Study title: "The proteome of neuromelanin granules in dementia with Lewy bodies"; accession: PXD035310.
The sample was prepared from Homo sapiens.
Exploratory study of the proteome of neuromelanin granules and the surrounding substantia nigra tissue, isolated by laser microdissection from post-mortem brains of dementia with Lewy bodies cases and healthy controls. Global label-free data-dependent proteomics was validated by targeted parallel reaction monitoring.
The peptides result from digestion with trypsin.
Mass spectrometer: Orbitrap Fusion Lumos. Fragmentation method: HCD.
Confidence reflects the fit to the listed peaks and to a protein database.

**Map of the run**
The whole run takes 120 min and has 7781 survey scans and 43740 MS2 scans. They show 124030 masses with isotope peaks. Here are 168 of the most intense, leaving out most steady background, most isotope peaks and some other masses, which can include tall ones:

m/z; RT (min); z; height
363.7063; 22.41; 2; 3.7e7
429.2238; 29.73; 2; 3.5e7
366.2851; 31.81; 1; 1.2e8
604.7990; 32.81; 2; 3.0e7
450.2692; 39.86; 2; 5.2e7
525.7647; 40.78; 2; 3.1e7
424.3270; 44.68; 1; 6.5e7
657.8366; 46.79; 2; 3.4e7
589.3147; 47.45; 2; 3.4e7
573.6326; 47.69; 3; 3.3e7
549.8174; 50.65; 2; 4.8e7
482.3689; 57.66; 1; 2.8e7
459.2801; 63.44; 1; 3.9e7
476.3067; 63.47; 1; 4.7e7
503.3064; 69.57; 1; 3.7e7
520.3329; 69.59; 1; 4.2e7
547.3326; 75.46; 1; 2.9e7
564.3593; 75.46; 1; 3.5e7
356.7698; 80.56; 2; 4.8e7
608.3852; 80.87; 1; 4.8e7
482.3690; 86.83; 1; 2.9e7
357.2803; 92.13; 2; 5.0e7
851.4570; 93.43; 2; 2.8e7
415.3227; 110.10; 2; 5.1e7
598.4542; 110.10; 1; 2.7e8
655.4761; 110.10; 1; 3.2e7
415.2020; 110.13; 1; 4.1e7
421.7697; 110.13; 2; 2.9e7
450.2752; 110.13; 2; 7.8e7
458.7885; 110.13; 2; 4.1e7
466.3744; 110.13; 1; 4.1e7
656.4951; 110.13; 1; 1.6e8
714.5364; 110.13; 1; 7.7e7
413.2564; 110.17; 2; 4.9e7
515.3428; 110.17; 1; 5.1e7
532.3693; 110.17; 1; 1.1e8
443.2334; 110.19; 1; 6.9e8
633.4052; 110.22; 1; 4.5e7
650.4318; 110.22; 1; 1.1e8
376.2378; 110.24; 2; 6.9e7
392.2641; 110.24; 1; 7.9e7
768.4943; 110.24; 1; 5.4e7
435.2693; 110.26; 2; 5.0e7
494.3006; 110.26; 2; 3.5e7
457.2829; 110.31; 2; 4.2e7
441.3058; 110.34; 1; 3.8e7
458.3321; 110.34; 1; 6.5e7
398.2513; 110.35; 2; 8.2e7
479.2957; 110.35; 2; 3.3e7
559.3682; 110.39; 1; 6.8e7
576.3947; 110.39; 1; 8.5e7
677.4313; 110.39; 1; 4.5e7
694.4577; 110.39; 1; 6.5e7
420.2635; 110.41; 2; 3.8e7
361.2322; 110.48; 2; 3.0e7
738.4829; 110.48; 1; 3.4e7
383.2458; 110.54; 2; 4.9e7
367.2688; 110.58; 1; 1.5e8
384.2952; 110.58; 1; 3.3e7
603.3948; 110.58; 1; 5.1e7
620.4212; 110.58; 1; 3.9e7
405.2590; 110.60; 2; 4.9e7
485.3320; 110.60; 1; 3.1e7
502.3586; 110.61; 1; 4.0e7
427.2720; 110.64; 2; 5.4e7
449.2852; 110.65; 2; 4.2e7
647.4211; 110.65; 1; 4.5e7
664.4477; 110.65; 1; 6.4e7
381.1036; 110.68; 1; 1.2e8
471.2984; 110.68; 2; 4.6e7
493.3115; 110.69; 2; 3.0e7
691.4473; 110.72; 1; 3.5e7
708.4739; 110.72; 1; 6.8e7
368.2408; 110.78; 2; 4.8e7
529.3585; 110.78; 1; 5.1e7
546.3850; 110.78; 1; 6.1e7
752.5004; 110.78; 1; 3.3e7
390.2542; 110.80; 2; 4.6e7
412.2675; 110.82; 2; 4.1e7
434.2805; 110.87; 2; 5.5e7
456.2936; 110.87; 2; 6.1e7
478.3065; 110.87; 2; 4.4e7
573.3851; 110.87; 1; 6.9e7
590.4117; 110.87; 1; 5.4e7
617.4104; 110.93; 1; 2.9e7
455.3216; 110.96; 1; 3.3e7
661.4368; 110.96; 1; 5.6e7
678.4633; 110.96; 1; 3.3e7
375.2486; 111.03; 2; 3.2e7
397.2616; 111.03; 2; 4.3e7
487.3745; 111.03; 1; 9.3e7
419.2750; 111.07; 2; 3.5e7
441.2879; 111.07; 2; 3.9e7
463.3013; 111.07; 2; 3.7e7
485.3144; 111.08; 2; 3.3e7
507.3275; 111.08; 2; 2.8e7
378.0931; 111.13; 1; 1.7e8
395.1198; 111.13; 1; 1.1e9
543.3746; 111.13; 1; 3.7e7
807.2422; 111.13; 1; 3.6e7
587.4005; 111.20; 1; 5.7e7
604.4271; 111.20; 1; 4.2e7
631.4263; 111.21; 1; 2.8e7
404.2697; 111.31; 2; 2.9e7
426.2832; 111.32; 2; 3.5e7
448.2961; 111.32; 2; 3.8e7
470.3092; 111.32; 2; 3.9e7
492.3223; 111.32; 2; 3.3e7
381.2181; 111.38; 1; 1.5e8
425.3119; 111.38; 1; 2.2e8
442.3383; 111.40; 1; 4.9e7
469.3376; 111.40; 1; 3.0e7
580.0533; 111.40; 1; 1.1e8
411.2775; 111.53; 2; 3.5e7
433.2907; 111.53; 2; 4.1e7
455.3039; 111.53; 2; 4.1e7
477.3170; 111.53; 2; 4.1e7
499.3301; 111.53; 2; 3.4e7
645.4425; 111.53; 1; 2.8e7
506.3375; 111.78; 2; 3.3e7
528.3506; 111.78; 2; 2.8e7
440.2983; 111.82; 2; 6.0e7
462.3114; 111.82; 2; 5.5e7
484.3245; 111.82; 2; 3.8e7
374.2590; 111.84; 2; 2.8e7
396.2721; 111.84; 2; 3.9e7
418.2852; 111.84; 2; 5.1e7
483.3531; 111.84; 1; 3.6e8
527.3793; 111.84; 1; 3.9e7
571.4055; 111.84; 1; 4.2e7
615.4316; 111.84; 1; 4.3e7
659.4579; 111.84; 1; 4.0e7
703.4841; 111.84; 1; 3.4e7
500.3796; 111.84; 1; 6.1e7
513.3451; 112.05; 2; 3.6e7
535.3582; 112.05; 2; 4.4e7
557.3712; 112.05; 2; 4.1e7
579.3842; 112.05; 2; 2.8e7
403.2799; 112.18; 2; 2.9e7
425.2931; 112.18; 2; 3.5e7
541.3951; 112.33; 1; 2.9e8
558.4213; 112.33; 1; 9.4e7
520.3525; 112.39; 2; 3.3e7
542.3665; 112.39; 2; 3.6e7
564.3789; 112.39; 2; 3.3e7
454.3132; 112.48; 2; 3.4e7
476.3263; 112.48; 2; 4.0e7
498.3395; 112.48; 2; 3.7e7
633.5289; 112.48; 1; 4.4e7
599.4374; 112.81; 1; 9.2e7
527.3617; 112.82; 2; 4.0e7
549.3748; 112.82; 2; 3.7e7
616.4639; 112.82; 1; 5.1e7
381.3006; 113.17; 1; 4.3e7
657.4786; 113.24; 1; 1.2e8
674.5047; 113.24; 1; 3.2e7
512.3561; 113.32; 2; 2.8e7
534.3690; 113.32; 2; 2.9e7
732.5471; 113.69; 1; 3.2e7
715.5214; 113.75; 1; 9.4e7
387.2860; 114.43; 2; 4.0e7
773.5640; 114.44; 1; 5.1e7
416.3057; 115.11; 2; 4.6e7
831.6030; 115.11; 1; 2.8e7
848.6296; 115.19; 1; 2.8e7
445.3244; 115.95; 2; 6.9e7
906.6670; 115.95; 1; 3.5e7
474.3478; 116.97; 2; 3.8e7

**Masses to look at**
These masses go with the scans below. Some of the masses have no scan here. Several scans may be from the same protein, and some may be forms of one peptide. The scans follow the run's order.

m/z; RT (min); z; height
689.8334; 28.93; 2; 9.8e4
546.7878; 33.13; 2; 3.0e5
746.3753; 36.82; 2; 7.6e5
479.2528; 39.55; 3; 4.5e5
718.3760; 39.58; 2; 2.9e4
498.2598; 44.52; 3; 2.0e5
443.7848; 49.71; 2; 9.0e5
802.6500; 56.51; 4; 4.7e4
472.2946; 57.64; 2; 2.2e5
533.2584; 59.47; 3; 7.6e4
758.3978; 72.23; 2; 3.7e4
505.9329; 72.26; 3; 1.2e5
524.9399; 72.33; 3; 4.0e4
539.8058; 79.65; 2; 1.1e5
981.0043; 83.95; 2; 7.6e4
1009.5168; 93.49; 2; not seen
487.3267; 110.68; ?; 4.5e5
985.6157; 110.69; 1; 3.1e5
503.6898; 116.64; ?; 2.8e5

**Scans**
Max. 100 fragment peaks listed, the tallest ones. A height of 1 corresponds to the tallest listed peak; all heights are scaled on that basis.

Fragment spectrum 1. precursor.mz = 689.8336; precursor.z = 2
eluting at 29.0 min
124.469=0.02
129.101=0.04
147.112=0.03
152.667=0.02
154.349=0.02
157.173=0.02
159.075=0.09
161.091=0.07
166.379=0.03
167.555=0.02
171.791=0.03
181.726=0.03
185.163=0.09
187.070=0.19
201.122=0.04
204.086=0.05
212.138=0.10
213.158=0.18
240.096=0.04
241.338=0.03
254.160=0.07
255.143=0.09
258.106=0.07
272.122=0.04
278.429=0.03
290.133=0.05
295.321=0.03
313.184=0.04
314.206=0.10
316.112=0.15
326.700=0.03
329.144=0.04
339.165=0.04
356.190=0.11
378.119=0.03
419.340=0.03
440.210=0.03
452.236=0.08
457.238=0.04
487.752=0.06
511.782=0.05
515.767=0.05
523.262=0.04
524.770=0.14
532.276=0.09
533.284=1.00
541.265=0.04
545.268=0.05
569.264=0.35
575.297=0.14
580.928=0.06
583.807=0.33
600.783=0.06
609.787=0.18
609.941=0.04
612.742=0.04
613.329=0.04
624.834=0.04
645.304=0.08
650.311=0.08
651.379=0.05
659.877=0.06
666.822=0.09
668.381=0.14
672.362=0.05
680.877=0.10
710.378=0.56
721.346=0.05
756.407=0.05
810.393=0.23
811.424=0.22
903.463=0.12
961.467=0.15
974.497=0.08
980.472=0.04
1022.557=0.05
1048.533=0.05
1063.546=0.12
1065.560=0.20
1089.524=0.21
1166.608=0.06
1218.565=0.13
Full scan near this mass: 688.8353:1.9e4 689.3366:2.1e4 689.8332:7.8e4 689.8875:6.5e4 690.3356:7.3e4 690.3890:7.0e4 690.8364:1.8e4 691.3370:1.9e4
Interpreted peaks:
- y2 +AA, 161.091
- y3 +E, 290.133
- y8, 810.393
- y10 +PR, 1063.546
- y10++, 532.276
- b2 +DA, 187.070
- b3 +E, 316.112
- b5 +PR, 569.264
- b9, 961.467
- b10 +Q, 1089.524
- b10++, 545.268
- b11 +E, 1218.565
- b11++, 609.787
- b12++ +A, 645.304
- y3-H2O, 272.122
- b11-H2O++, 600.783
- a2, 159.075
- QEA internal, 329.144
- PPPTQE internal, 650.311
Proposed sequence: DAEPRPPPTQEAA
Probability: 0.99
Competing matches: none
Protein: Phenylalanine--tRNA ligase alpha subunit (FARSA, Q9Y285)

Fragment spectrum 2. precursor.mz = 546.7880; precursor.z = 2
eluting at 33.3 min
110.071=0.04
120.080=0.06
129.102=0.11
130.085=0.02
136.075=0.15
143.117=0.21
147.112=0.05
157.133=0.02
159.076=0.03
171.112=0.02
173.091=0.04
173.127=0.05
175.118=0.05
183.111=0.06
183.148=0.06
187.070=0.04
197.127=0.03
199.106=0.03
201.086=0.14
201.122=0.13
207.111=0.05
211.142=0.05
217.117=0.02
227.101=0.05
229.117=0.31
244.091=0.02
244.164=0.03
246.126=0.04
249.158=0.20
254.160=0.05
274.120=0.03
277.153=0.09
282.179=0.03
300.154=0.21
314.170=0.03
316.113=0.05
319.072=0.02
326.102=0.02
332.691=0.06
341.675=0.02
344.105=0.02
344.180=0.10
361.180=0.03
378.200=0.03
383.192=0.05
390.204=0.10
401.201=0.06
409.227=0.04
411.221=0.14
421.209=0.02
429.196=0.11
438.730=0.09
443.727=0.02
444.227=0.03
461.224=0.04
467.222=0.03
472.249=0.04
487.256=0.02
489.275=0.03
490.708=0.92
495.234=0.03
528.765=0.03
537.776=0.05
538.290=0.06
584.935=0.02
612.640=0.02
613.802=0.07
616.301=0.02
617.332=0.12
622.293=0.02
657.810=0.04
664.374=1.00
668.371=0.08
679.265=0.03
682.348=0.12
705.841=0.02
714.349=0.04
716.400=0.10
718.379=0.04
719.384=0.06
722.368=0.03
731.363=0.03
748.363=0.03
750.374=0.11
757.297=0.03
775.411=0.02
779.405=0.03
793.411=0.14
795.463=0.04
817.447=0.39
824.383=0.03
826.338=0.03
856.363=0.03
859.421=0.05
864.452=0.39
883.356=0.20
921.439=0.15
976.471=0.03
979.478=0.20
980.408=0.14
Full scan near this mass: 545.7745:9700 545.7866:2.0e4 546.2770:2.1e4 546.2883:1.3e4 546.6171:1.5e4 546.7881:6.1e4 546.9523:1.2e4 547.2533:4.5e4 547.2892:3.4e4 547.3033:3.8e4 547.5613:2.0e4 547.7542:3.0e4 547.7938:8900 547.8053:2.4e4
Interpreted peaks:
- y2 +PT, 217.117
- y3 +P, 314.170
- y4 +P, 411.221
- y6 +PR, 664.374
- y6++, 332.691
- y7 +E, 793.411
- y8 +A, 864.452
- y9 +D, 979.478
- b2 +LD, 229.117
- b3 +A, 300.154
- b4 +E, 429.196
- b6 +PR, 682.348
- b6++, 341.675
- b7 +P, 779.405
- b7++, 390.204
- b8++ +P, 438.730
- b9++ +P, 487.256
- y2-H2O, 199.106
- y7-H2O, 775.411
- b8-NH3, 859.421
- a2, 201.122
- a4, 401.201
- prec-H2O++, 537.776
- DAE internal, 316.113
Proposed sequence: LDAEPRPPPT
Probability: 0.99
Competing matches: none
Protein: Phenylalanine--tRNA ligase alpha subunit (FARSA, Q9Y285)

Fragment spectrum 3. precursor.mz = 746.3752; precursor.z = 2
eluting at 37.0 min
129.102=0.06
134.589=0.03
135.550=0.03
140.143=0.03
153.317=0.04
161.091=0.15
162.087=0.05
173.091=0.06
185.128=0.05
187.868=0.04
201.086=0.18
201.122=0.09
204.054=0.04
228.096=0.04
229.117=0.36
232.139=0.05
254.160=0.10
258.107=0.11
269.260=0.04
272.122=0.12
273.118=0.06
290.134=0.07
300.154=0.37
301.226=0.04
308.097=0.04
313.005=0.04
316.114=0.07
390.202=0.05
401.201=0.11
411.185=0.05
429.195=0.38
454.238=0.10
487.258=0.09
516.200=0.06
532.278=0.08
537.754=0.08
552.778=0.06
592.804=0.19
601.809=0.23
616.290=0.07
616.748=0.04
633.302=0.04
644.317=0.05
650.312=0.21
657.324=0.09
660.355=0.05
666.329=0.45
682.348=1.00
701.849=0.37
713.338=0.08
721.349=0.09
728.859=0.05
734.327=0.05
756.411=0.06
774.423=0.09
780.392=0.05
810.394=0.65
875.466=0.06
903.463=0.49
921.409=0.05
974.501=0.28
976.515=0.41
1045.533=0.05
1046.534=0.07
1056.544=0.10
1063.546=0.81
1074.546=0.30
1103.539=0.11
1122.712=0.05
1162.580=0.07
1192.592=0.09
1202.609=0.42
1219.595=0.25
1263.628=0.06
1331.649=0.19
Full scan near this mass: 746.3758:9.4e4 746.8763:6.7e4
Against scan 1, the neutral mass is about 113.08 Da heavier. The peaks in common include scan 1's y2, y3, y8, y10 and y10++. Moved by the same mass: that scan's b2 to 300.154 (b3 here), b3 to 429.195 (b4 here), b5 to 682.348 (b6 here), b9 to 1074.546 (b10 here), b10 to 1202.609 (b11 here).
Interpreted peaks:
- y2 +AA, 161.091
- y3 +E, 290.134
- y6 +PTQ, 616.290
- y7 +P, 713.338
- y8 +P, 810.394
- y10 +PR, 1063.546
- y10++, 532.278
- y11 +E, 1192.592
- y12 +A, 1263.628
- b2 +LD, 229.117
- b3 +A, 300.154
- b4 +E, 429.195
- b6 +PR, 682.348
- b7++ +P, 390.202
- b9++ +PP, 487.258
- b10 +T, 1074.546
- b11 +Q, 1202.609
- b11++, 601.809
- b12 +E, 1331.649
- b12++, 666.329
- b13++ +A, 701.849
- y3-H2O, 272.122
- y10-H2O, 1045.533
- b4-H2O, 411.185
- b10-H2O, 1056.544
- b11-H2O++, 592.804
- b12-H2O++, 657.324
- a2, 201.122
- a4, 401.201
- AE-CO internal, 173.091
- AE internal, 201.086
- PR internal, 254.160
- QE internal, 258.107
- DAE internal, 316.114
- AEPR internal, 454.238
- PPPTQE internal, 650.312
Proposed sequence: LDAEPRPPPTQEAA
Probability: 0.99
Competing matches: none
Protein: Phenylalanine--tRNA ligase alpha subunit (FARSA, Q9Y285)

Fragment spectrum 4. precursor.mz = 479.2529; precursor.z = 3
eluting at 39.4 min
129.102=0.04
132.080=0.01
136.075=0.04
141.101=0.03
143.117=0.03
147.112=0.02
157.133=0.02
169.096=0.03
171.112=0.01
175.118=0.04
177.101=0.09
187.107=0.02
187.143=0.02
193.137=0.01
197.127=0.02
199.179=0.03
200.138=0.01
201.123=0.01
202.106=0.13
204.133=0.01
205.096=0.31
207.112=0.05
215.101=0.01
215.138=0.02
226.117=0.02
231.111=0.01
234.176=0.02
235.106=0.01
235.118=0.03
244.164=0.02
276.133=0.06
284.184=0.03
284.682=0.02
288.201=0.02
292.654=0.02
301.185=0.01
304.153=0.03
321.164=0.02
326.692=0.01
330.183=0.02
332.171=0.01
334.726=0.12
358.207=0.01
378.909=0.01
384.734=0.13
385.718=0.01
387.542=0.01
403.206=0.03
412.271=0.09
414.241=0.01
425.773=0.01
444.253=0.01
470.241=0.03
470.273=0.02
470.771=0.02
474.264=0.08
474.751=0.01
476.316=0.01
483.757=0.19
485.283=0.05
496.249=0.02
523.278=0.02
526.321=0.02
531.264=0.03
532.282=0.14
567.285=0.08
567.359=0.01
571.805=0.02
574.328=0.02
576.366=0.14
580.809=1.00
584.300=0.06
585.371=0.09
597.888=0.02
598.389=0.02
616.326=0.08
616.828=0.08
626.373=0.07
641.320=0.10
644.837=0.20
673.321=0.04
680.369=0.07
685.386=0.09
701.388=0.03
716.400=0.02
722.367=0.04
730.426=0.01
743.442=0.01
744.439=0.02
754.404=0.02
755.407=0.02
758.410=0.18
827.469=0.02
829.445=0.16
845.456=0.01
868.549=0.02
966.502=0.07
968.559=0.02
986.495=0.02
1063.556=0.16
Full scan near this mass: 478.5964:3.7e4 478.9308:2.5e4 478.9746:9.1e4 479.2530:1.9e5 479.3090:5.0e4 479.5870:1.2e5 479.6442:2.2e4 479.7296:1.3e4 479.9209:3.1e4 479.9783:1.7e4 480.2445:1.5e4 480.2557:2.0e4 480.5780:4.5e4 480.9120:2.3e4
Interpreted peaks:
- y1 +R, 175.118
- y4 +GLE, 474.264
- y7 +GGI, 701.388
- y8 +G, 758.410
- y9 +A, 829.445
- y10 +H, 966.502
- y10++, 483.757
- y11 +P, 1063.556
- y11++, 532.282
- y12++ +P, 580.809
- y12+++, 387.542
- y13++ +A, 616.326
- y14++ +G, 644.837
- b2 +FG, 205.096
- b3 +A, 276.133
- b5 +PP, 470.241
- b6++ +H, 304.153
- y10-H2O++, 474.751
- y11-H2O++, 523.278
- y12-H2O++, 571.805
- a2, 177.101
- AP-CO internal, 141.101
- GI-CO internal, 143.117
- AP internal, 169.096
- GI internal, 171.112
- GAP internal, 226.117
- PH internal, 235.118
- PPH internal, 332.171
- APPH internal, 403.206
- y13++ 13C, 616.828
Proposed sequence: FGAPPHAGGGIGLER
Probability: 0.99
Competing matches: none
Protein: Aspartate--tRNA ligase, cytoplasmic (DARS1, P14868)

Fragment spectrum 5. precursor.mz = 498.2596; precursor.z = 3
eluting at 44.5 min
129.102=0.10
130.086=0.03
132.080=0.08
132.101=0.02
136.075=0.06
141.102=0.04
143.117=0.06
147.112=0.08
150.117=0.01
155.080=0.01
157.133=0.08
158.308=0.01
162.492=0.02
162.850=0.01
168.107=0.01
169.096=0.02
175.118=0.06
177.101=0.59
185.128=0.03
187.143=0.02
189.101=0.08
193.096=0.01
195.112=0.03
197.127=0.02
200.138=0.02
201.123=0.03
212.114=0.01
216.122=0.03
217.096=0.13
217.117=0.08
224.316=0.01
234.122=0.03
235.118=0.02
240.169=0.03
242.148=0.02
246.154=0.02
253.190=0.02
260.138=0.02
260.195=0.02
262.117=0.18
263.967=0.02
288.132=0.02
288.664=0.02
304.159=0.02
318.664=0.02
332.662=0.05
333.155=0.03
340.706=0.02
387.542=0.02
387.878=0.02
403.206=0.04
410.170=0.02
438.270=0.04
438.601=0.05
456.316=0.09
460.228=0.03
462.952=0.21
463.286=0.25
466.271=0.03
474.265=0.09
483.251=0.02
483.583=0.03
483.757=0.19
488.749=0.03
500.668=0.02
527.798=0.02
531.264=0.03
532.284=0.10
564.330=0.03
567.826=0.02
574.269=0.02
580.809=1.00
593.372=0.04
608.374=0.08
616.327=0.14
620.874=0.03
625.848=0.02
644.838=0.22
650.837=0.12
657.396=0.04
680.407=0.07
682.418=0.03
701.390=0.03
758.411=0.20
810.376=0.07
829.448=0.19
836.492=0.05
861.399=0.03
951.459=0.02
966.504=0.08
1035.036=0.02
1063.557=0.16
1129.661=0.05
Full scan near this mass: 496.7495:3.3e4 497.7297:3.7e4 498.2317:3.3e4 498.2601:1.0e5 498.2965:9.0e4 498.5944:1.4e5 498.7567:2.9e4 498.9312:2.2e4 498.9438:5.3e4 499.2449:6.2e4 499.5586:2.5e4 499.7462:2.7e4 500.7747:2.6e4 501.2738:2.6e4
Compared with scan 4, the neutral mass is about 57.02 Da heavier. The peaks in common include scan 4's y10, y10++, y11, y11++, y12++, y12+++, y13++ and y14++. Moved by the same mass, divided by the ion's charge: scan 4's b2 to 262.117, b3 to 333.155, b6++ to 332.662.
Interpreted peaks:
- y1 +R, 175.118
- y2 +E, 304.159
- y4 +GL, 474.265
- y7 +GGI, 701.390
- y8 +G, 758.411
- y9 +A, 829.448
- y10 +H, 966.504
- y10++, 483.757
- y11 +P, 1063.557
- y11++, 532.284
- y12++ +P, 580.809
- y12+++, 387.542
- y13++ +A, 616.327
- y14++ +G, 644.838
- b2 +[+57.0215]-FG, 262.117
- b3 +A, 333.155
- b6++ +PPH, 332.662
- a1, 177.101
- a2, 234.122
- AP-CO internal, 141.102
- AP internal, 169.096
- PP internal, 195.112
- PH internal, 235.118
- APPH internal, 403.206
- PPHAG internal, 460.228
- y12+++ 13C, 387.878
Proposed sequence: [+57.0215]-FGAPPHAGGGIGLER
Probability: 0.80
Competing matches: none
Protein: Aspartate--tRNA ligase, cytoplasmic (DARS1, P14868), if the peptide is right

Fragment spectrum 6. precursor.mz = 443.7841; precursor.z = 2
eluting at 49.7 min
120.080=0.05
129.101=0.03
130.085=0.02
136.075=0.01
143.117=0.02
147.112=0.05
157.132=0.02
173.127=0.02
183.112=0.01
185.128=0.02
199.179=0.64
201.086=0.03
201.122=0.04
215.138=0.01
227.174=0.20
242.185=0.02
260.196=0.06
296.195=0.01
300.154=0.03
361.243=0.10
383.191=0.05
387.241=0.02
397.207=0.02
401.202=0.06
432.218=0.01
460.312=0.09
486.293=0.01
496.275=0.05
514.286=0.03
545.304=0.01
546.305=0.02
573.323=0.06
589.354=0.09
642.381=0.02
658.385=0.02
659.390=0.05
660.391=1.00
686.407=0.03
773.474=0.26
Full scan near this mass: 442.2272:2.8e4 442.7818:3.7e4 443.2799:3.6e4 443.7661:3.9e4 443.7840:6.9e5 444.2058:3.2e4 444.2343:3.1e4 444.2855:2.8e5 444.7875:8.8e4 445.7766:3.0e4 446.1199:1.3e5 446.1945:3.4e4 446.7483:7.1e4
Interpreted peaks:
- y1 +K, 147.112
- y2 +L, 260.196
- y3 +T, 361.243
- y4 +V, 460.312
- y5 +E, 589.354
- y6 +A, 660.391
- y7 +L, 773.474
- y7++, 387.241
- b2 +LL, 227.174
- y1-H2O, 129.101
- y1-NH3, 130.085
- y2-H2O, 242.185
- y6-H2O, 642.381
- a2, 199.179
- LA-CO internal, 157.132
- VT-CO internal, 173.127
- VT-H2O internal, 183.112
- LA internal, 185.128
- AE internal, 201.086
- VT internal, 201.122
- TL internal, 215.138
- AEV internal, 300.154
- AEVT internal, 401.202
Proposed sequence: LLAEVTLK
Probability: 0.99
Competing matches: none
Protein: Phenylalanine--tRNA ligase alpha subunit (FARSA, Q9Y285)

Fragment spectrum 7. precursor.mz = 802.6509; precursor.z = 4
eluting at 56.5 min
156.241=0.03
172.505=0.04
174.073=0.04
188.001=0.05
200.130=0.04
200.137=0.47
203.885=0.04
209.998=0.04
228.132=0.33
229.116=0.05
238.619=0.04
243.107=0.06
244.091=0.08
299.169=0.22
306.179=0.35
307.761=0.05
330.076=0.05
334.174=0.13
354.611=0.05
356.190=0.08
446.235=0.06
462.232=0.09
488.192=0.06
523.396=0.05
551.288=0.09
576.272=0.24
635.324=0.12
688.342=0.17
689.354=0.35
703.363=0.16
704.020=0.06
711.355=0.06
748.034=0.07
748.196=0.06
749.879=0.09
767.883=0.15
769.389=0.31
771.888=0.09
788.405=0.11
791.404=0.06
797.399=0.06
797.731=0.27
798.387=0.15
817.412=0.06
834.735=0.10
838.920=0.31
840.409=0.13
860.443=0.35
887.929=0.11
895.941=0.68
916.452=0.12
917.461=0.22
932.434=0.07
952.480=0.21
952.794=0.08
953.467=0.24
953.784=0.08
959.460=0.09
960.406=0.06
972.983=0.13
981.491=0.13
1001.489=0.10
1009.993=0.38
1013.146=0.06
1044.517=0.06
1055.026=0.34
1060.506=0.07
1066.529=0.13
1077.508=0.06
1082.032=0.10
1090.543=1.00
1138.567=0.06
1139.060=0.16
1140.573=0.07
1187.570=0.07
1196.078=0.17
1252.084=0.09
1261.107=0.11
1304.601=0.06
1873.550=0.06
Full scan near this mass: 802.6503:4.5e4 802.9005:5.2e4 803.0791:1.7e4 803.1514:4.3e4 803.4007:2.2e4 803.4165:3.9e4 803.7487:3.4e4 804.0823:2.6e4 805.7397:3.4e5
Interpreted peaks:
- y8, 769.389
- y14++, 703.363
- y15++ +E, 767.883
- y17++ +AA, 838.920
- y18++ +N, 895.941
- y19++ +L, 952.480
- y19+++, 635.324
- y20++ +D, 1009.993
- y21++ +L, 1066.529
- y21+++, 711.355
- y23++ +GS, 1138.567
- y24++ +D, 1196.078
- y25+++ +Q, 840.409
- y29+++, 1013.146
- b2 +[+57.0215]-IY, 334.174
- b3 +Q, 462.232
- b4 +N, 576.272
- b5 +I, 689.354
- b6 +Q, 817.412
- b7 +D, 932.434
- b11, 1304.601
- y20-NH3++, 1001.489
- y24-NH3++, 1187.570
- a2, 306.179
- prec-NH3++++, 798.387
- NI-CO internal, 200.137
- NI internal, 228.132
- LD internal, 229.116
- QN internal, 243.107
- QD internal, 244.091
- LNA internal, 299.169
- QNI internal, 356.190
- y23++ 13C, 1139.060
Proposed sequence: [+57.0215]-IYQNIQDGSLDLNAAESGVQHKPSAPQGGR
Probability: 0.80
Competing matches: none
Protein: Ras-related protein Rab-14 (RAB14, P61106), if the peptide is right

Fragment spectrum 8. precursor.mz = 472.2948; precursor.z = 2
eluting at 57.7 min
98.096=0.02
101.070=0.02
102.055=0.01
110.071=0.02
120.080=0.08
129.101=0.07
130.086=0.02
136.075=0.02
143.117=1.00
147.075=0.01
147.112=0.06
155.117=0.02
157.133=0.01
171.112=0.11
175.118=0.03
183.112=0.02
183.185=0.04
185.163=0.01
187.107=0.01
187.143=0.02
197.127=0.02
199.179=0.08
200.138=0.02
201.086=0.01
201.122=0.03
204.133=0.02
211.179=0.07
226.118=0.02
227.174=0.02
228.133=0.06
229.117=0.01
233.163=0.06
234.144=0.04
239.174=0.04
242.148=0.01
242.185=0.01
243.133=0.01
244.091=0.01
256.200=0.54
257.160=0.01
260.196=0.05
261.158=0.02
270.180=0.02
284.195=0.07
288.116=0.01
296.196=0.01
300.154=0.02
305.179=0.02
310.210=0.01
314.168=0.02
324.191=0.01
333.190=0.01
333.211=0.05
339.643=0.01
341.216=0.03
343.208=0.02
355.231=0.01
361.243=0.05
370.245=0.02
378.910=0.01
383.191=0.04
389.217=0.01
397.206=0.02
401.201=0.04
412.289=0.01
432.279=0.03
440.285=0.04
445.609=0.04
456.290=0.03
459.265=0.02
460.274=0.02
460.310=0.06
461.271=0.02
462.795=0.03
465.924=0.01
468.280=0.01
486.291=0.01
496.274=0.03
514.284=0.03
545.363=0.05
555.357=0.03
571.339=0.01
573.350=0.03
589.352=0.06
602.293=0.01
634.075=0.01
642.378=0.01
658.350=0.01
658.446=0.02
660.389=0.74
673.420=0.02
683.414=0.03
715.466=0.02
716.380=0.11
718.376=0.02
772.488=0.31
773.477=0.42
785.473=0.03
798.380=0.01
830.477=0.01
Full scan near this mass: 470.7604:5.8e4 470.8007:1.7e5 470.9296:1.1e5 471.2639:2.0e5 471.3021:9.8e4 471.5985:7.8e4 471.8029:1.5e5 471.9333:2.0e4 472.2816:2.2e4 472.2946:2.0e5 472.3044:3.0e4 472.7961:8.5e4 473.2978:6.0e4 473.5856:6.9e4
Relative to scan 6, this peptide measures about 57.02 Da heavier. Recurring here: scan 6's y1, y2, y3, y4, y5, y6 and y7. Shifted by that mass: that scan's b2 to 284.195.
Interpreted peaks:
- y1 +K, 147.112
- y2 +L, 260.196
- y3 +T, 361.243
- y4 +V, 460.310
- y5 +E, 589.352
- y6 +A, 660.389
- y7 +L, 773.477
- b1 +[+57.0215]-L, 171.112
- b2 +L, 284.195
- b3 +A, 355.231
- y1-H2O, 129.101
- y1-NH3, 130.086
- y2-H2O, 242.185
- y5-H2O, 571.339
- y6-H2O, 642.378
- a1, 143.117
- a2, 256.200
- VT-H2O internal, 183.112
- AE internal, 201.086
- VT internal, 201.122
- EV internal, 229.117
- AEV internal, 300.154
- LAE internal, 314.168
- AEVT internal, 401.201
- Imm-E, 102.055
Proposed sequence: [+57.0215]-LLAEVTLK
Probability: 0.85
Competing matches: none
Protein: Phenylalanine--tRNA ligase alpha subunit (FARSA, Q9Y285)

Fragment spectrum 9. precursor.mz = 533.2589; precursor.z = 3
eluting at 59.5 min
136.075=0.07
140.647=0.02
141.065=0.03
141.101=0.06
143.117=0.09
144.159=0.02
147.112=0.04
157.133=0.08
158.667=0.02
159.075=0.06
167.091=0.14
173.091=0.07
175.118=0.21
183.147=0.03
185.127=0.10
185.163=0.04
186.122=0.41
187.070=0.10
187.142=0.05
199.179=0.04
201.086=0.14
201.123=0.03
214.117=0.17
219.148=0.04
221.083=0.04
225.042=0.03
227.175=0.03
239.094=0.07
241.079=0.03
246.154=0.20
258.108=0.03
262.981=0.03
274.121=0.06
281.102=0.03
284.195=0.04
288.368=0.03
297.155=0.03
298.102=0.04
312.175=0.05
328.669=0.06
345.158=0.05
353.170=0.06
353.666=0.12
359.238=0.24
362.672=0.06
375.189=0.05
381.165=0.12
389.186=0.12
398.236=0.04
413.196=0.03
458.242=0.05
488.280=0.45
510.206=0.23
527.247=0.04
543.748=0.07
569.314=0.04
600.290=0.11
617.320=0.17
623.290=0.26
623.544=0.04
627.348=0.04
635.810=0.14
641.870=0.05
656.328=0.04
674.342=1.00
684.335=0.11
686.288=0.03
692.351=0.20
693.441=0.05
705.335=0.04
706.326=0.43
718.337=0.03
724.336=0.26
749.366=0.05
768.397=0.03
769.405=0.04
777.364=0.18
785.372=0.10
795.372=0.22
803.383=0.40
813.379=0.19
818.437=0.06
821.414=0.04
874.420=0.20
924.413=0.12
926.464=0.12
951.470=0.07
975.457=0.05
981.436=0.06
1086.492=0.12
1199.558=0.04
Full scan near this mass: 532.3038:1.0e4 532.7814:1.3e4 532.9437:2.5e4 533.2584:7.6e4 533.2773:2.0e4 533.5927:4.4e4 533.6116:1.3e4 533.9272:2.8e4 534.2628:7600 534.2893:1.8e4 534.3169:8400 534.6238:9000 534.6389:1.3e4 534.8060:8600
Interpreted peaks:
- y1 +R, 175.118
- y2 +A, 246.154
- y3 +I, 359.238
- y4 +E, 488.280
- y5 +E, 617.320
- y6 +G, 674.342
- y7 +E, 803.383
- y8 +A, 874.420
- b2 +[+57.0215]-HW, 381.165
- b3 +E, 510.206
- b4 +L, 623.290
- b5 +T, 724.336
- b5++, 362.672
- b6 +A, 795.372
- b7 +E, 924.413
- b8 +G, 981.436
- y5-NH3, 600.290
- y6-H2O, 656.328
- y6-H2O++, 328.669
- y7-H2O, 785.372
- b5-H2O, 706.326
- b5-H2O++, 353.666
- b6-H2O, 777.364
- b6-H2O++, 389.186
- a1, 167.091
- a2, 353.170
- prec-H2O+++, 527.247
- IA-CO internal, 157.133
- EG-CO internal, 159.075
- TA internal, 173.091
- IA internal, 185.127
- EG internal, 187.070
- AE internal, 201.086
- AEG internal, 258.108
Proposed sequence: [+57.0215]-HWELTAEGEEIAR
Probability: 0.35
Competing matches: H[+57.0215]WELTAEGEEIAR - 0.35
The site of the modification is ambiguous.
Protein: Phenylalanine--tRNA ligase alpha subunit (FARSA, Q9Y285), if the peptide is right

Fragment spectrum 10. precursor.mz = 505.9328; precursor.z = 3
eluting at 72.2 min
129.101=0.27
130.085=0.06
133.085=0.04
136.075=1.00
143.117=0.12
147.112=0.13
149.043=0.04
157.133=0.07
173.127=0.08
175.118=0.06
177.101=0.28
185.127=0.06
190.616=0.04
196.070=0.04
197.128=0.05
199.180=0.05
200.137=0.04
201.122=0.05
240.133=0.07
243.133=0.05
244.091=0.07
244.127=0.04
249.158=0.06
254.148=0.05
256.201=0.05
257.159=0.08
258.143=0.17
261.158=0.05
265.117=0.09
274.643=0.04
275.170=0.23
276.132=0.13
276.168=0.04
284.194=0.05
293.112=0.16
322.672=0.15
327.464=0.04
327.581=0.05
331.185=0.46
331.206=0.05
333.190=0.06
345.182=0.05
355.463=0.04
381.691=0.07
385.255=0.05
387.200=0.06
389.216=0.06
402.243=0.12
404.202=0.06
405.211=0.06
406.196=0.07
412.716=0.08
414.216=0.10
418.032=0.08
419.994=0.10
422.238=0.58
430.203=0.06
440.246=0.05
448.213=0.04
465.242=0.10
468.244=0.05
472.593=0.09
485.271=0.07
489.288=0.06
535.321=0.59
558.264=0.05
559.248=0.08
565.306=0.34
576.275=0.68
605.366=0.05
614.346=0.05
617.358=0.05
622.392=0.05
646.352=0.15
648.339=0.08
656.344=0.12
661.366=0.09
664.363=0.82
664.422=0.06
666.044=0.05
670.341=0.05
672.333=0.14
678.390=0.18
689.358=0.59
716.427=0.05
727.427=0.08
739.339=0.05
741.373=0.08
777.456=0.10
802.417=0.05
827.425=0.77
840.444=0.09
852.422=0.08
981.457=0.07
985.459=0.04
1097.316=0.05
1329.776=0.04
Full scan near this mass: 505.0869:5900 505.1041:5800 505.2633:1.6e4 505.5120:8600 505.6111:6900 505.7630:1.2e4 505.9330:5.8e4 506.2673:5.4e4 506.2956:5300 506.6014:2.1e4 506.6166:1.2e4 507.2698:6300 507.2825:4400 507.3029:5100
Interpreted peaks:
- y1 +K, 147.112
- y2 +Q, 275.170
- y3 +F, 422.238
- y4 +I, 535.321
- y5 +E, 664.363
- y6 +Y, 827.425
- y6++, 414.216
- y10++, 656.344
- b3 +GFK, 333.190
- b4 +D, 448.213
- b5 +Q, 576.275
- b6 +I, 689.358
- b6++, 345.182
- b7 +Y, 852.422
- b8 +E, 981.457
- y1-H2O, 129.101
- y1-NH3, 130.085
- y2-H2O, 257.159
- y2-NH3, 258.143
- y3-NH3, 405.211
- y5-H2O, 646.352
- b4-H2O, 430.203
- b5-H2O, 558.264
- b5-NH3, 559.248
- b6-NH3, 672.333
- a2, 177.101
- a6, 661.366
- EI internal, 243.133
- DQ internal, 244.091
- KD internal, 244.127
- IF internal, 261.158
- YE-CO internal, 265.117
- FQ internal, 276.132
- FK internal, 276.168
- YE internal, 293.112
- IFQ internal, 389.216
- IYE internal, 406.196
- KDQI internal, 485.271
- Imm-Y, 136.075
Proposed sequence: GFKDQIYEIFQK
Probability: 0.99
Competing matches: none
Protein: Eukaryotic initiation factor 4A-II (EIF4A2, Q14240)

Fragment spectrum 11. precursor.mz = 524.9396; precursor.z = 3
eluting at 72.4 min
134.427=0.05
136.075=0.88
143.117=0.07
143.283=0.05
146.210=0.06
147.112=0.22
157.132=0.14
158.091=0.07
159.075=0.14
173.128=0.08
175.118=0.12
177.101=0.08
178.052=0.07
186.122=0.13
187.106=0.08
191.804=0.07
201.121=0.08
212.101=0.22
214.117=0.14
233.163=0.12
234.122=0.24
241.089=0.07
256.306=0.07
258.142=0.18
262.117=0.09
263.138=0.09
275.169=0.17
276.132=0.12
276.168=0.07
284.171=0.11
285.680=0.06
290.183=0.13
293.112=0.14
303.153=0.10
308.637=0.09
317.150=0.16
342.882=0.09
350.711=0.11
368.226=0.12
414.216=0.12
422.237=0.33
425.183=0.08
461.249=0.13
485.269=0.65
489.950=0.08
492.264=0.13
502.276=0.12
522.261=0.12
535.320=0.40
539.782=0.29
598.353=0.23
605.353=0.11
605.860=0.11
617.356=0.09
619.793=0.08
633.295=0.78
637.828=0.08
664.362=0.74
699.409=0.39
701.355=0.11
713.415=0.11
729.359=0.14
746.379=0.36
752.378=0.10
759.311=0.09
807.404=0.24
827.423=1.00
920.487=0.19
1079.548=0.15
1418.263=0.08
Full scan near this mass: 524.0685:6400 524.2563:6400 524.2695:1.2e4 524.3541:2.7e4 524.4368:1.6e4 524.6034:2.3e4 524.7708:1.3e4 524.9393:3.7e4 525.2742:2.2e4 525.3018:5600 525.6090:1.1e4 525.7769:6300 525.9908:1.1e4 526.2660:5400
Compared with scan 10, the neutral mass is about 57.02 Da heavier. The peaks in common include scan 10's y1, y2, y3, y4, y5, y6 and y6++. Shifted by that mass: scan 10's b5 to 633.295, b6 to 746.379.
Interpreted peaks:
- y1 +K, 147.112
- y2 +Q, 275.169
- y3 +F, 422.237
- y4 +I, 535.320
- y5 +E, 664.362
- y6 +Y, 827.423
- y6++, 414.216
- b2 +[+57.0215]-GF, 262.117
- b5 +KDQ, 633.295
- b5++, 317.150
- b6 +I, 746.379
- y2-NH3, 258.142
- b5-NH3++, 308.637
- b6-NH3, 729.359
- a2, 234.122
- FQ internal, 276.132
- FK internal, 276.168
- YE internal, 293.112
- KDQI internal, 485.269
- Imm-Y, 136.075
Proposed sequence: [+57.0215]-GFKDQIYEIFQK
Probability: 0.70
Competing matches: none
Protein: Eukaryotic initiation factor 4A-II (EIF4A2, Q14240), if the peptide is right

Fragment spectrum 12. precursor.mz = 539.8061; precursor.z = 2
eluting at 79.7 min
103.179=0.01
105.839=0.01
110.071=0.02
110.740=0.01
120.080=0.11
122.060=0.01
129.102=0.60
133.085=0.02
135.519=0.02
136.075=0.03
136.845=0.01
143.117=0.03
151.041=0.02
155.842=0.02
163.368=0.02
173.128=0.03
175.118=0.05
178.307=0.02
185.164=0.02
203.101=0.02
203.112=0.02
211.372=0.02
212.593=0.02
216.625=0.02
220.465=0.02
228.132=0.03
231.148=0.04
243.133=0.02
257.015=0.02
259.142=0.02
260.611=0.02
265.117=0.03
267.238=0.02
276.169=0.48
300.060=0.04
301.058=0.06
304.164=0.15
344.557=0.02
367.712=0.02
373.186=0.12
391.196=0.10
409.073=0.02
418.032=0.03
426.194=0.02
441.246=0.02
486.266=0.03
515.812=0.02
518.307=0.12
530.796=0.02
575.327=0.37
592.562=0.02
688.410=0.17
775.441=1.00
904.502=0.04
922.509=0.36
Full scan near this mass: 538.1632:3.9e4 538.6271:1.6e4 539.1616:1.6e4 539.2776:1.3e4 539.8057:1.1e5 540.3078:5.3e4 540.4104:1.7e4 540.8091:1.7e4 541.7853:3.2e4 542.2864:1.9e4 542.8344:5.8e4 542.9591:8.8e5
Interpreted peaks:
- y1 +R, 175.118
- y4 +PVF, 518.307
- y5 +G, 575.327
- y6 +I, 688.410
- y7 +S, 775.441
- y8 +F, 922.509
- b2 +[+57.0215]-VF, 304.164
- b3 +S, 391.196
- b3-H2O, 373.186
- b4-H2O, 486.266
- a1, 129.102
- a2, 276.169
- prec-H2O++, 530.796
- Imm-F, 120.080
Proposed sequence: [+57.0215]-VFSIGPVFR
Probability: 0.80
Competing matches: none
Protein: Aspartate--tRNA ligase, cytoplasmic (DARS1, P14868), if the peptide is right

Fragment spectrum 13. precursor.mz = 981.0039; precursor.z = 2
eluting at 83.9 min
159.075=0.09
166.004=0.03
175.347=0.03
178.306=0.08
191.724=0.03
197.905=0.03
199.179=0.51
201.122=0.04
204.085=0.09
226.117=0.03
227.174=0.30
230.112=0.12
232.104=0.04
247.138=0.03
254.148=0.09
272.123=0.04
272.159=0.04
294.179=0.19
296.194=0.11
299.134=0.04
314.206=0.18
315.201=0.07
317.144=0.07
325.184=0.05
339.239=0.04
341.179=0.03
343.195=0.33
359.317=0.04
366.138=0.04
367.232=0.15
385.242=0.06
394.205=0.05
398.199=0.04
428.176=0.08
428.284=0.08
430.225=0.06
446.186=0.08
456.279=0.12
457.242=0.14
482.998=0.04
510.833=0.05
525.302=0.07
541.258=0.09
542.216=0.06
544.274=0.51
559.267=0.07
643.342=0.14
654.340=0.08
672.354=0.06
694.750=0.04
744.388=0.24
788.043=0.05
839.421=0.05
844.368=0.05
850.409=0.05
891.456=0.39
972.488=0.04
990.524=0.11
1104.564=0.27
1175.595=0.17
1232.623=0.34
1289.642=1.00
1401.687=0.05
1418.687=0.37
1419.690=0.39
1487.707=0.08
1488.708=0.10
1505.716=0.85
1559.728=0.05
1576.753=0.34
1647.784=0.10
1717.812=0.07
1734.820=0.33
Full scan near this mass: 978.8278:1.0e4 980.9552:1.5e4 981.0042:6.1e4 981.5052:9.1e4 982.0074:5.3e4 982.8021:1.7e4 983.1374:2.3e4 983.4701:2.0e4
Interpreted peaks:
- y2 +FK, 294.179
- y3 +Y, 457.242
- y4 +S, 544.274
- y5 +V, 643.342
- y6 +T, 744.388
- y7 +F, 891.456
- y8 +V, 990.524
- y9 +N, 1104.564
- y10 +A, 1175.595
- y11 +G, 1232.623
- y12 +G, 1289.642
- y13 +E, 1418.687
- y14 +S, 1505.716
- y15 +A, 1576.753
- y16 +A, 1647.784
- y17 +S, 1734.820
- b2 +II, 227.174
- b3 +S, 314.206
- b4 +A, 385.242
- b5 +A, 456.279
- b7 +SE, 672.354
- y14-H2O, 1487.707
- y15-NH3, 1559.728
- b3-H2O, 296.194
- b4-H2O, 367.232
- b6-H2O, 525.302
- b7-H2O, 654.340
- b10-H2O, 839.421
- a2, 199.179
- a5, 428.284
- prec-NH3++, 972.488
- SA internal, 159.075
- IS internal, 201.122
- SAA internal, 230.112
- ISA-H2O internal, 254.148
- ISA internal, 272.159
- SAAS internal, 317.144
- ISAA internal, 343.195
- y13 13C, 1419.690
- y14-H2O 13C, 1488.708
Proposed sequence: IISAASEGGANVFTVSYFK
Probability: 0.99
Competing matches: none
Protein: Aspartate--tRNA ligase, cytoplasmic (DARS1, P14868)

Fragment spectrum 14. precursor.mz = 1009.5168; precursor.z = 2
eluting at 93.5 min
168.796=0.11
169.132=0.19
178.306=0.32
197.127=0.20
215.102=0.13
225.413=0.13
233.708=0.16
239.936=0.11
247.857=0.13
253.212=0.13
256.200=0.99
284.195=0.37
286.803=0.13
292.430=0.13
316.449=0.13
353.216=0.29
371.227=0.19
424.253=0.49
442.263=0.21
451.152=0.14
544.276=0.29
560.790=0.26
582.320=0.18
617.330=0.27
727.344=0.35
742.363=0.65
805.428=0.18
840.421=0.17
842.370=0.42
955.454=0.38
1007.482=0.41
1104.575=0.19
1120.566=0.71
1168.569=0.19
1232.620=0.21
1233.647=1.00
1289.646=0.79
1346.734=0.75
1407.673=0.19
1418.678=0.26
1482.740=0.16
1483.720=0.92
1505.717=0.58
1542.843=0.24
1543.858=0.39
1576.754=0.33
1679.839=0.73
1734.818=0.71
Relative to scan 13, this peptide measures about 57.03 Da heavier. Shared peaks include that scan's y4, y9, y11, y12, y13, y14, y15 and y17. Moved by the same mass: that scan's b2 to 284.195, b3 to 371.227, b4 to 442.263.
Interpreted peaks:
- y4, 544.276
- y9, 1104.575
- y11 +GA, 1232.620
- y12 +G, 1289.646
- y13 +E, 1418.678
- y14 +S, 1505.717
- y15 +A, 1576.754
- y17 +SA, 1734.818
- b2 +[+57.0215]-II, 284.195
- b3 +S, 371.227
- b4 +A, 442.263
- b3-H2O, 353.216
- b4-H2O, 424.253
- b6-H2O, 582.320
- a2, 256.200
Proposed sequence: [+57.0215]-IISAASEGGANVFTVSYFK
Probability: 0.50
Competing matches: none
Protein: Aspartate--tRNA ligase, cytoplasmic (DARS1, P14868), if the peptide is right

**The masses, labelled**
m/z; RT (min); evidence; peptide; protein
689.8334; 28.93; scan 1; DAEPRPPPTQEAA; FARSA
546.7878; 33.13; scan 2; LDAEPRPPPT; FARSA
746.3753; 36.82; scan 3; LDAEPRPPPTQEAA; FARSA
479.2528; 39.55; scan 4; FGAPPHAGGGIGLER; DARS1
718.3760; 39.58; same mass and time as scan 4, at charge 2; FGAPPHAGGGIGLER; DARS1
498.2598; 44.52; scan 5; [+57.0215]-FGAPPHAGGGIGLER (uncertain); DARS1, if the peptide is right
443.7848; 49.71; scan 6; LLAEVTLK; FARSA
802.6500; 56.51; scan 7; [+57.0215]-IYQNIQDGSLDLNAAESGVQHKPSAPQGGR (uncertain); RAB14, if the peptide is right
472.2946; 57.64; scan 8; [+57.0215]-LLAEVTLK; FARSA
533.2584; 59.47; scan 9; [+57.0215]-HWELTAEGEEIAR (only a guess); FARSA, if the peptide is right
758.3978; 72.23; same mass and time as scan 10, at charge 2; GFKDQIYEIFQK; EIF4A2
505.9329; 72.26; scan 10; GFKDQIYEIFQK; EIF4A2
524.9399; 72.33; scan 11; [+57.0215]-GFKDQIYEIFQK (uncertain); EIF4A2, if the peptide is right
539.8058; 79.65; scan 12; [+57.0215]-VFSIGPVFR (uncertain); DARS1, if the peptide is right
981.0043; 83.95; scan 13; IISAASEGGANVFTVSYFK; DARS1
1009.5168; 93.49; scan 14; [+57.0215]-IISAASEGGANVFTVSYFK (uncertain); DARS1, if the peptide is right
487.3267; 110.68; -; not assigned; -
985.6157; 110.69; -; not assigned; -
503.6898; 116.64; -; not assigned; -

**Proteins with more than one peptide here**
- Scans 1, 2, 3, 6 and 8: 4 peptides of Phenylalanine--tRNA ligase alpha subunit (FARSA, Q9Y285). These scans cover residues 164-171 and 495-508 of its 508 residues. Scan 9 may belong here too.
- Scans 4 and 13: 2 peptides of Aspartate--tRNA ligase, cytoplasmic (DARS1, P14868). These scans cover residues 223-241 and 461-475 of its 501 residues. Scans 5, 12 and 14 may belong here too.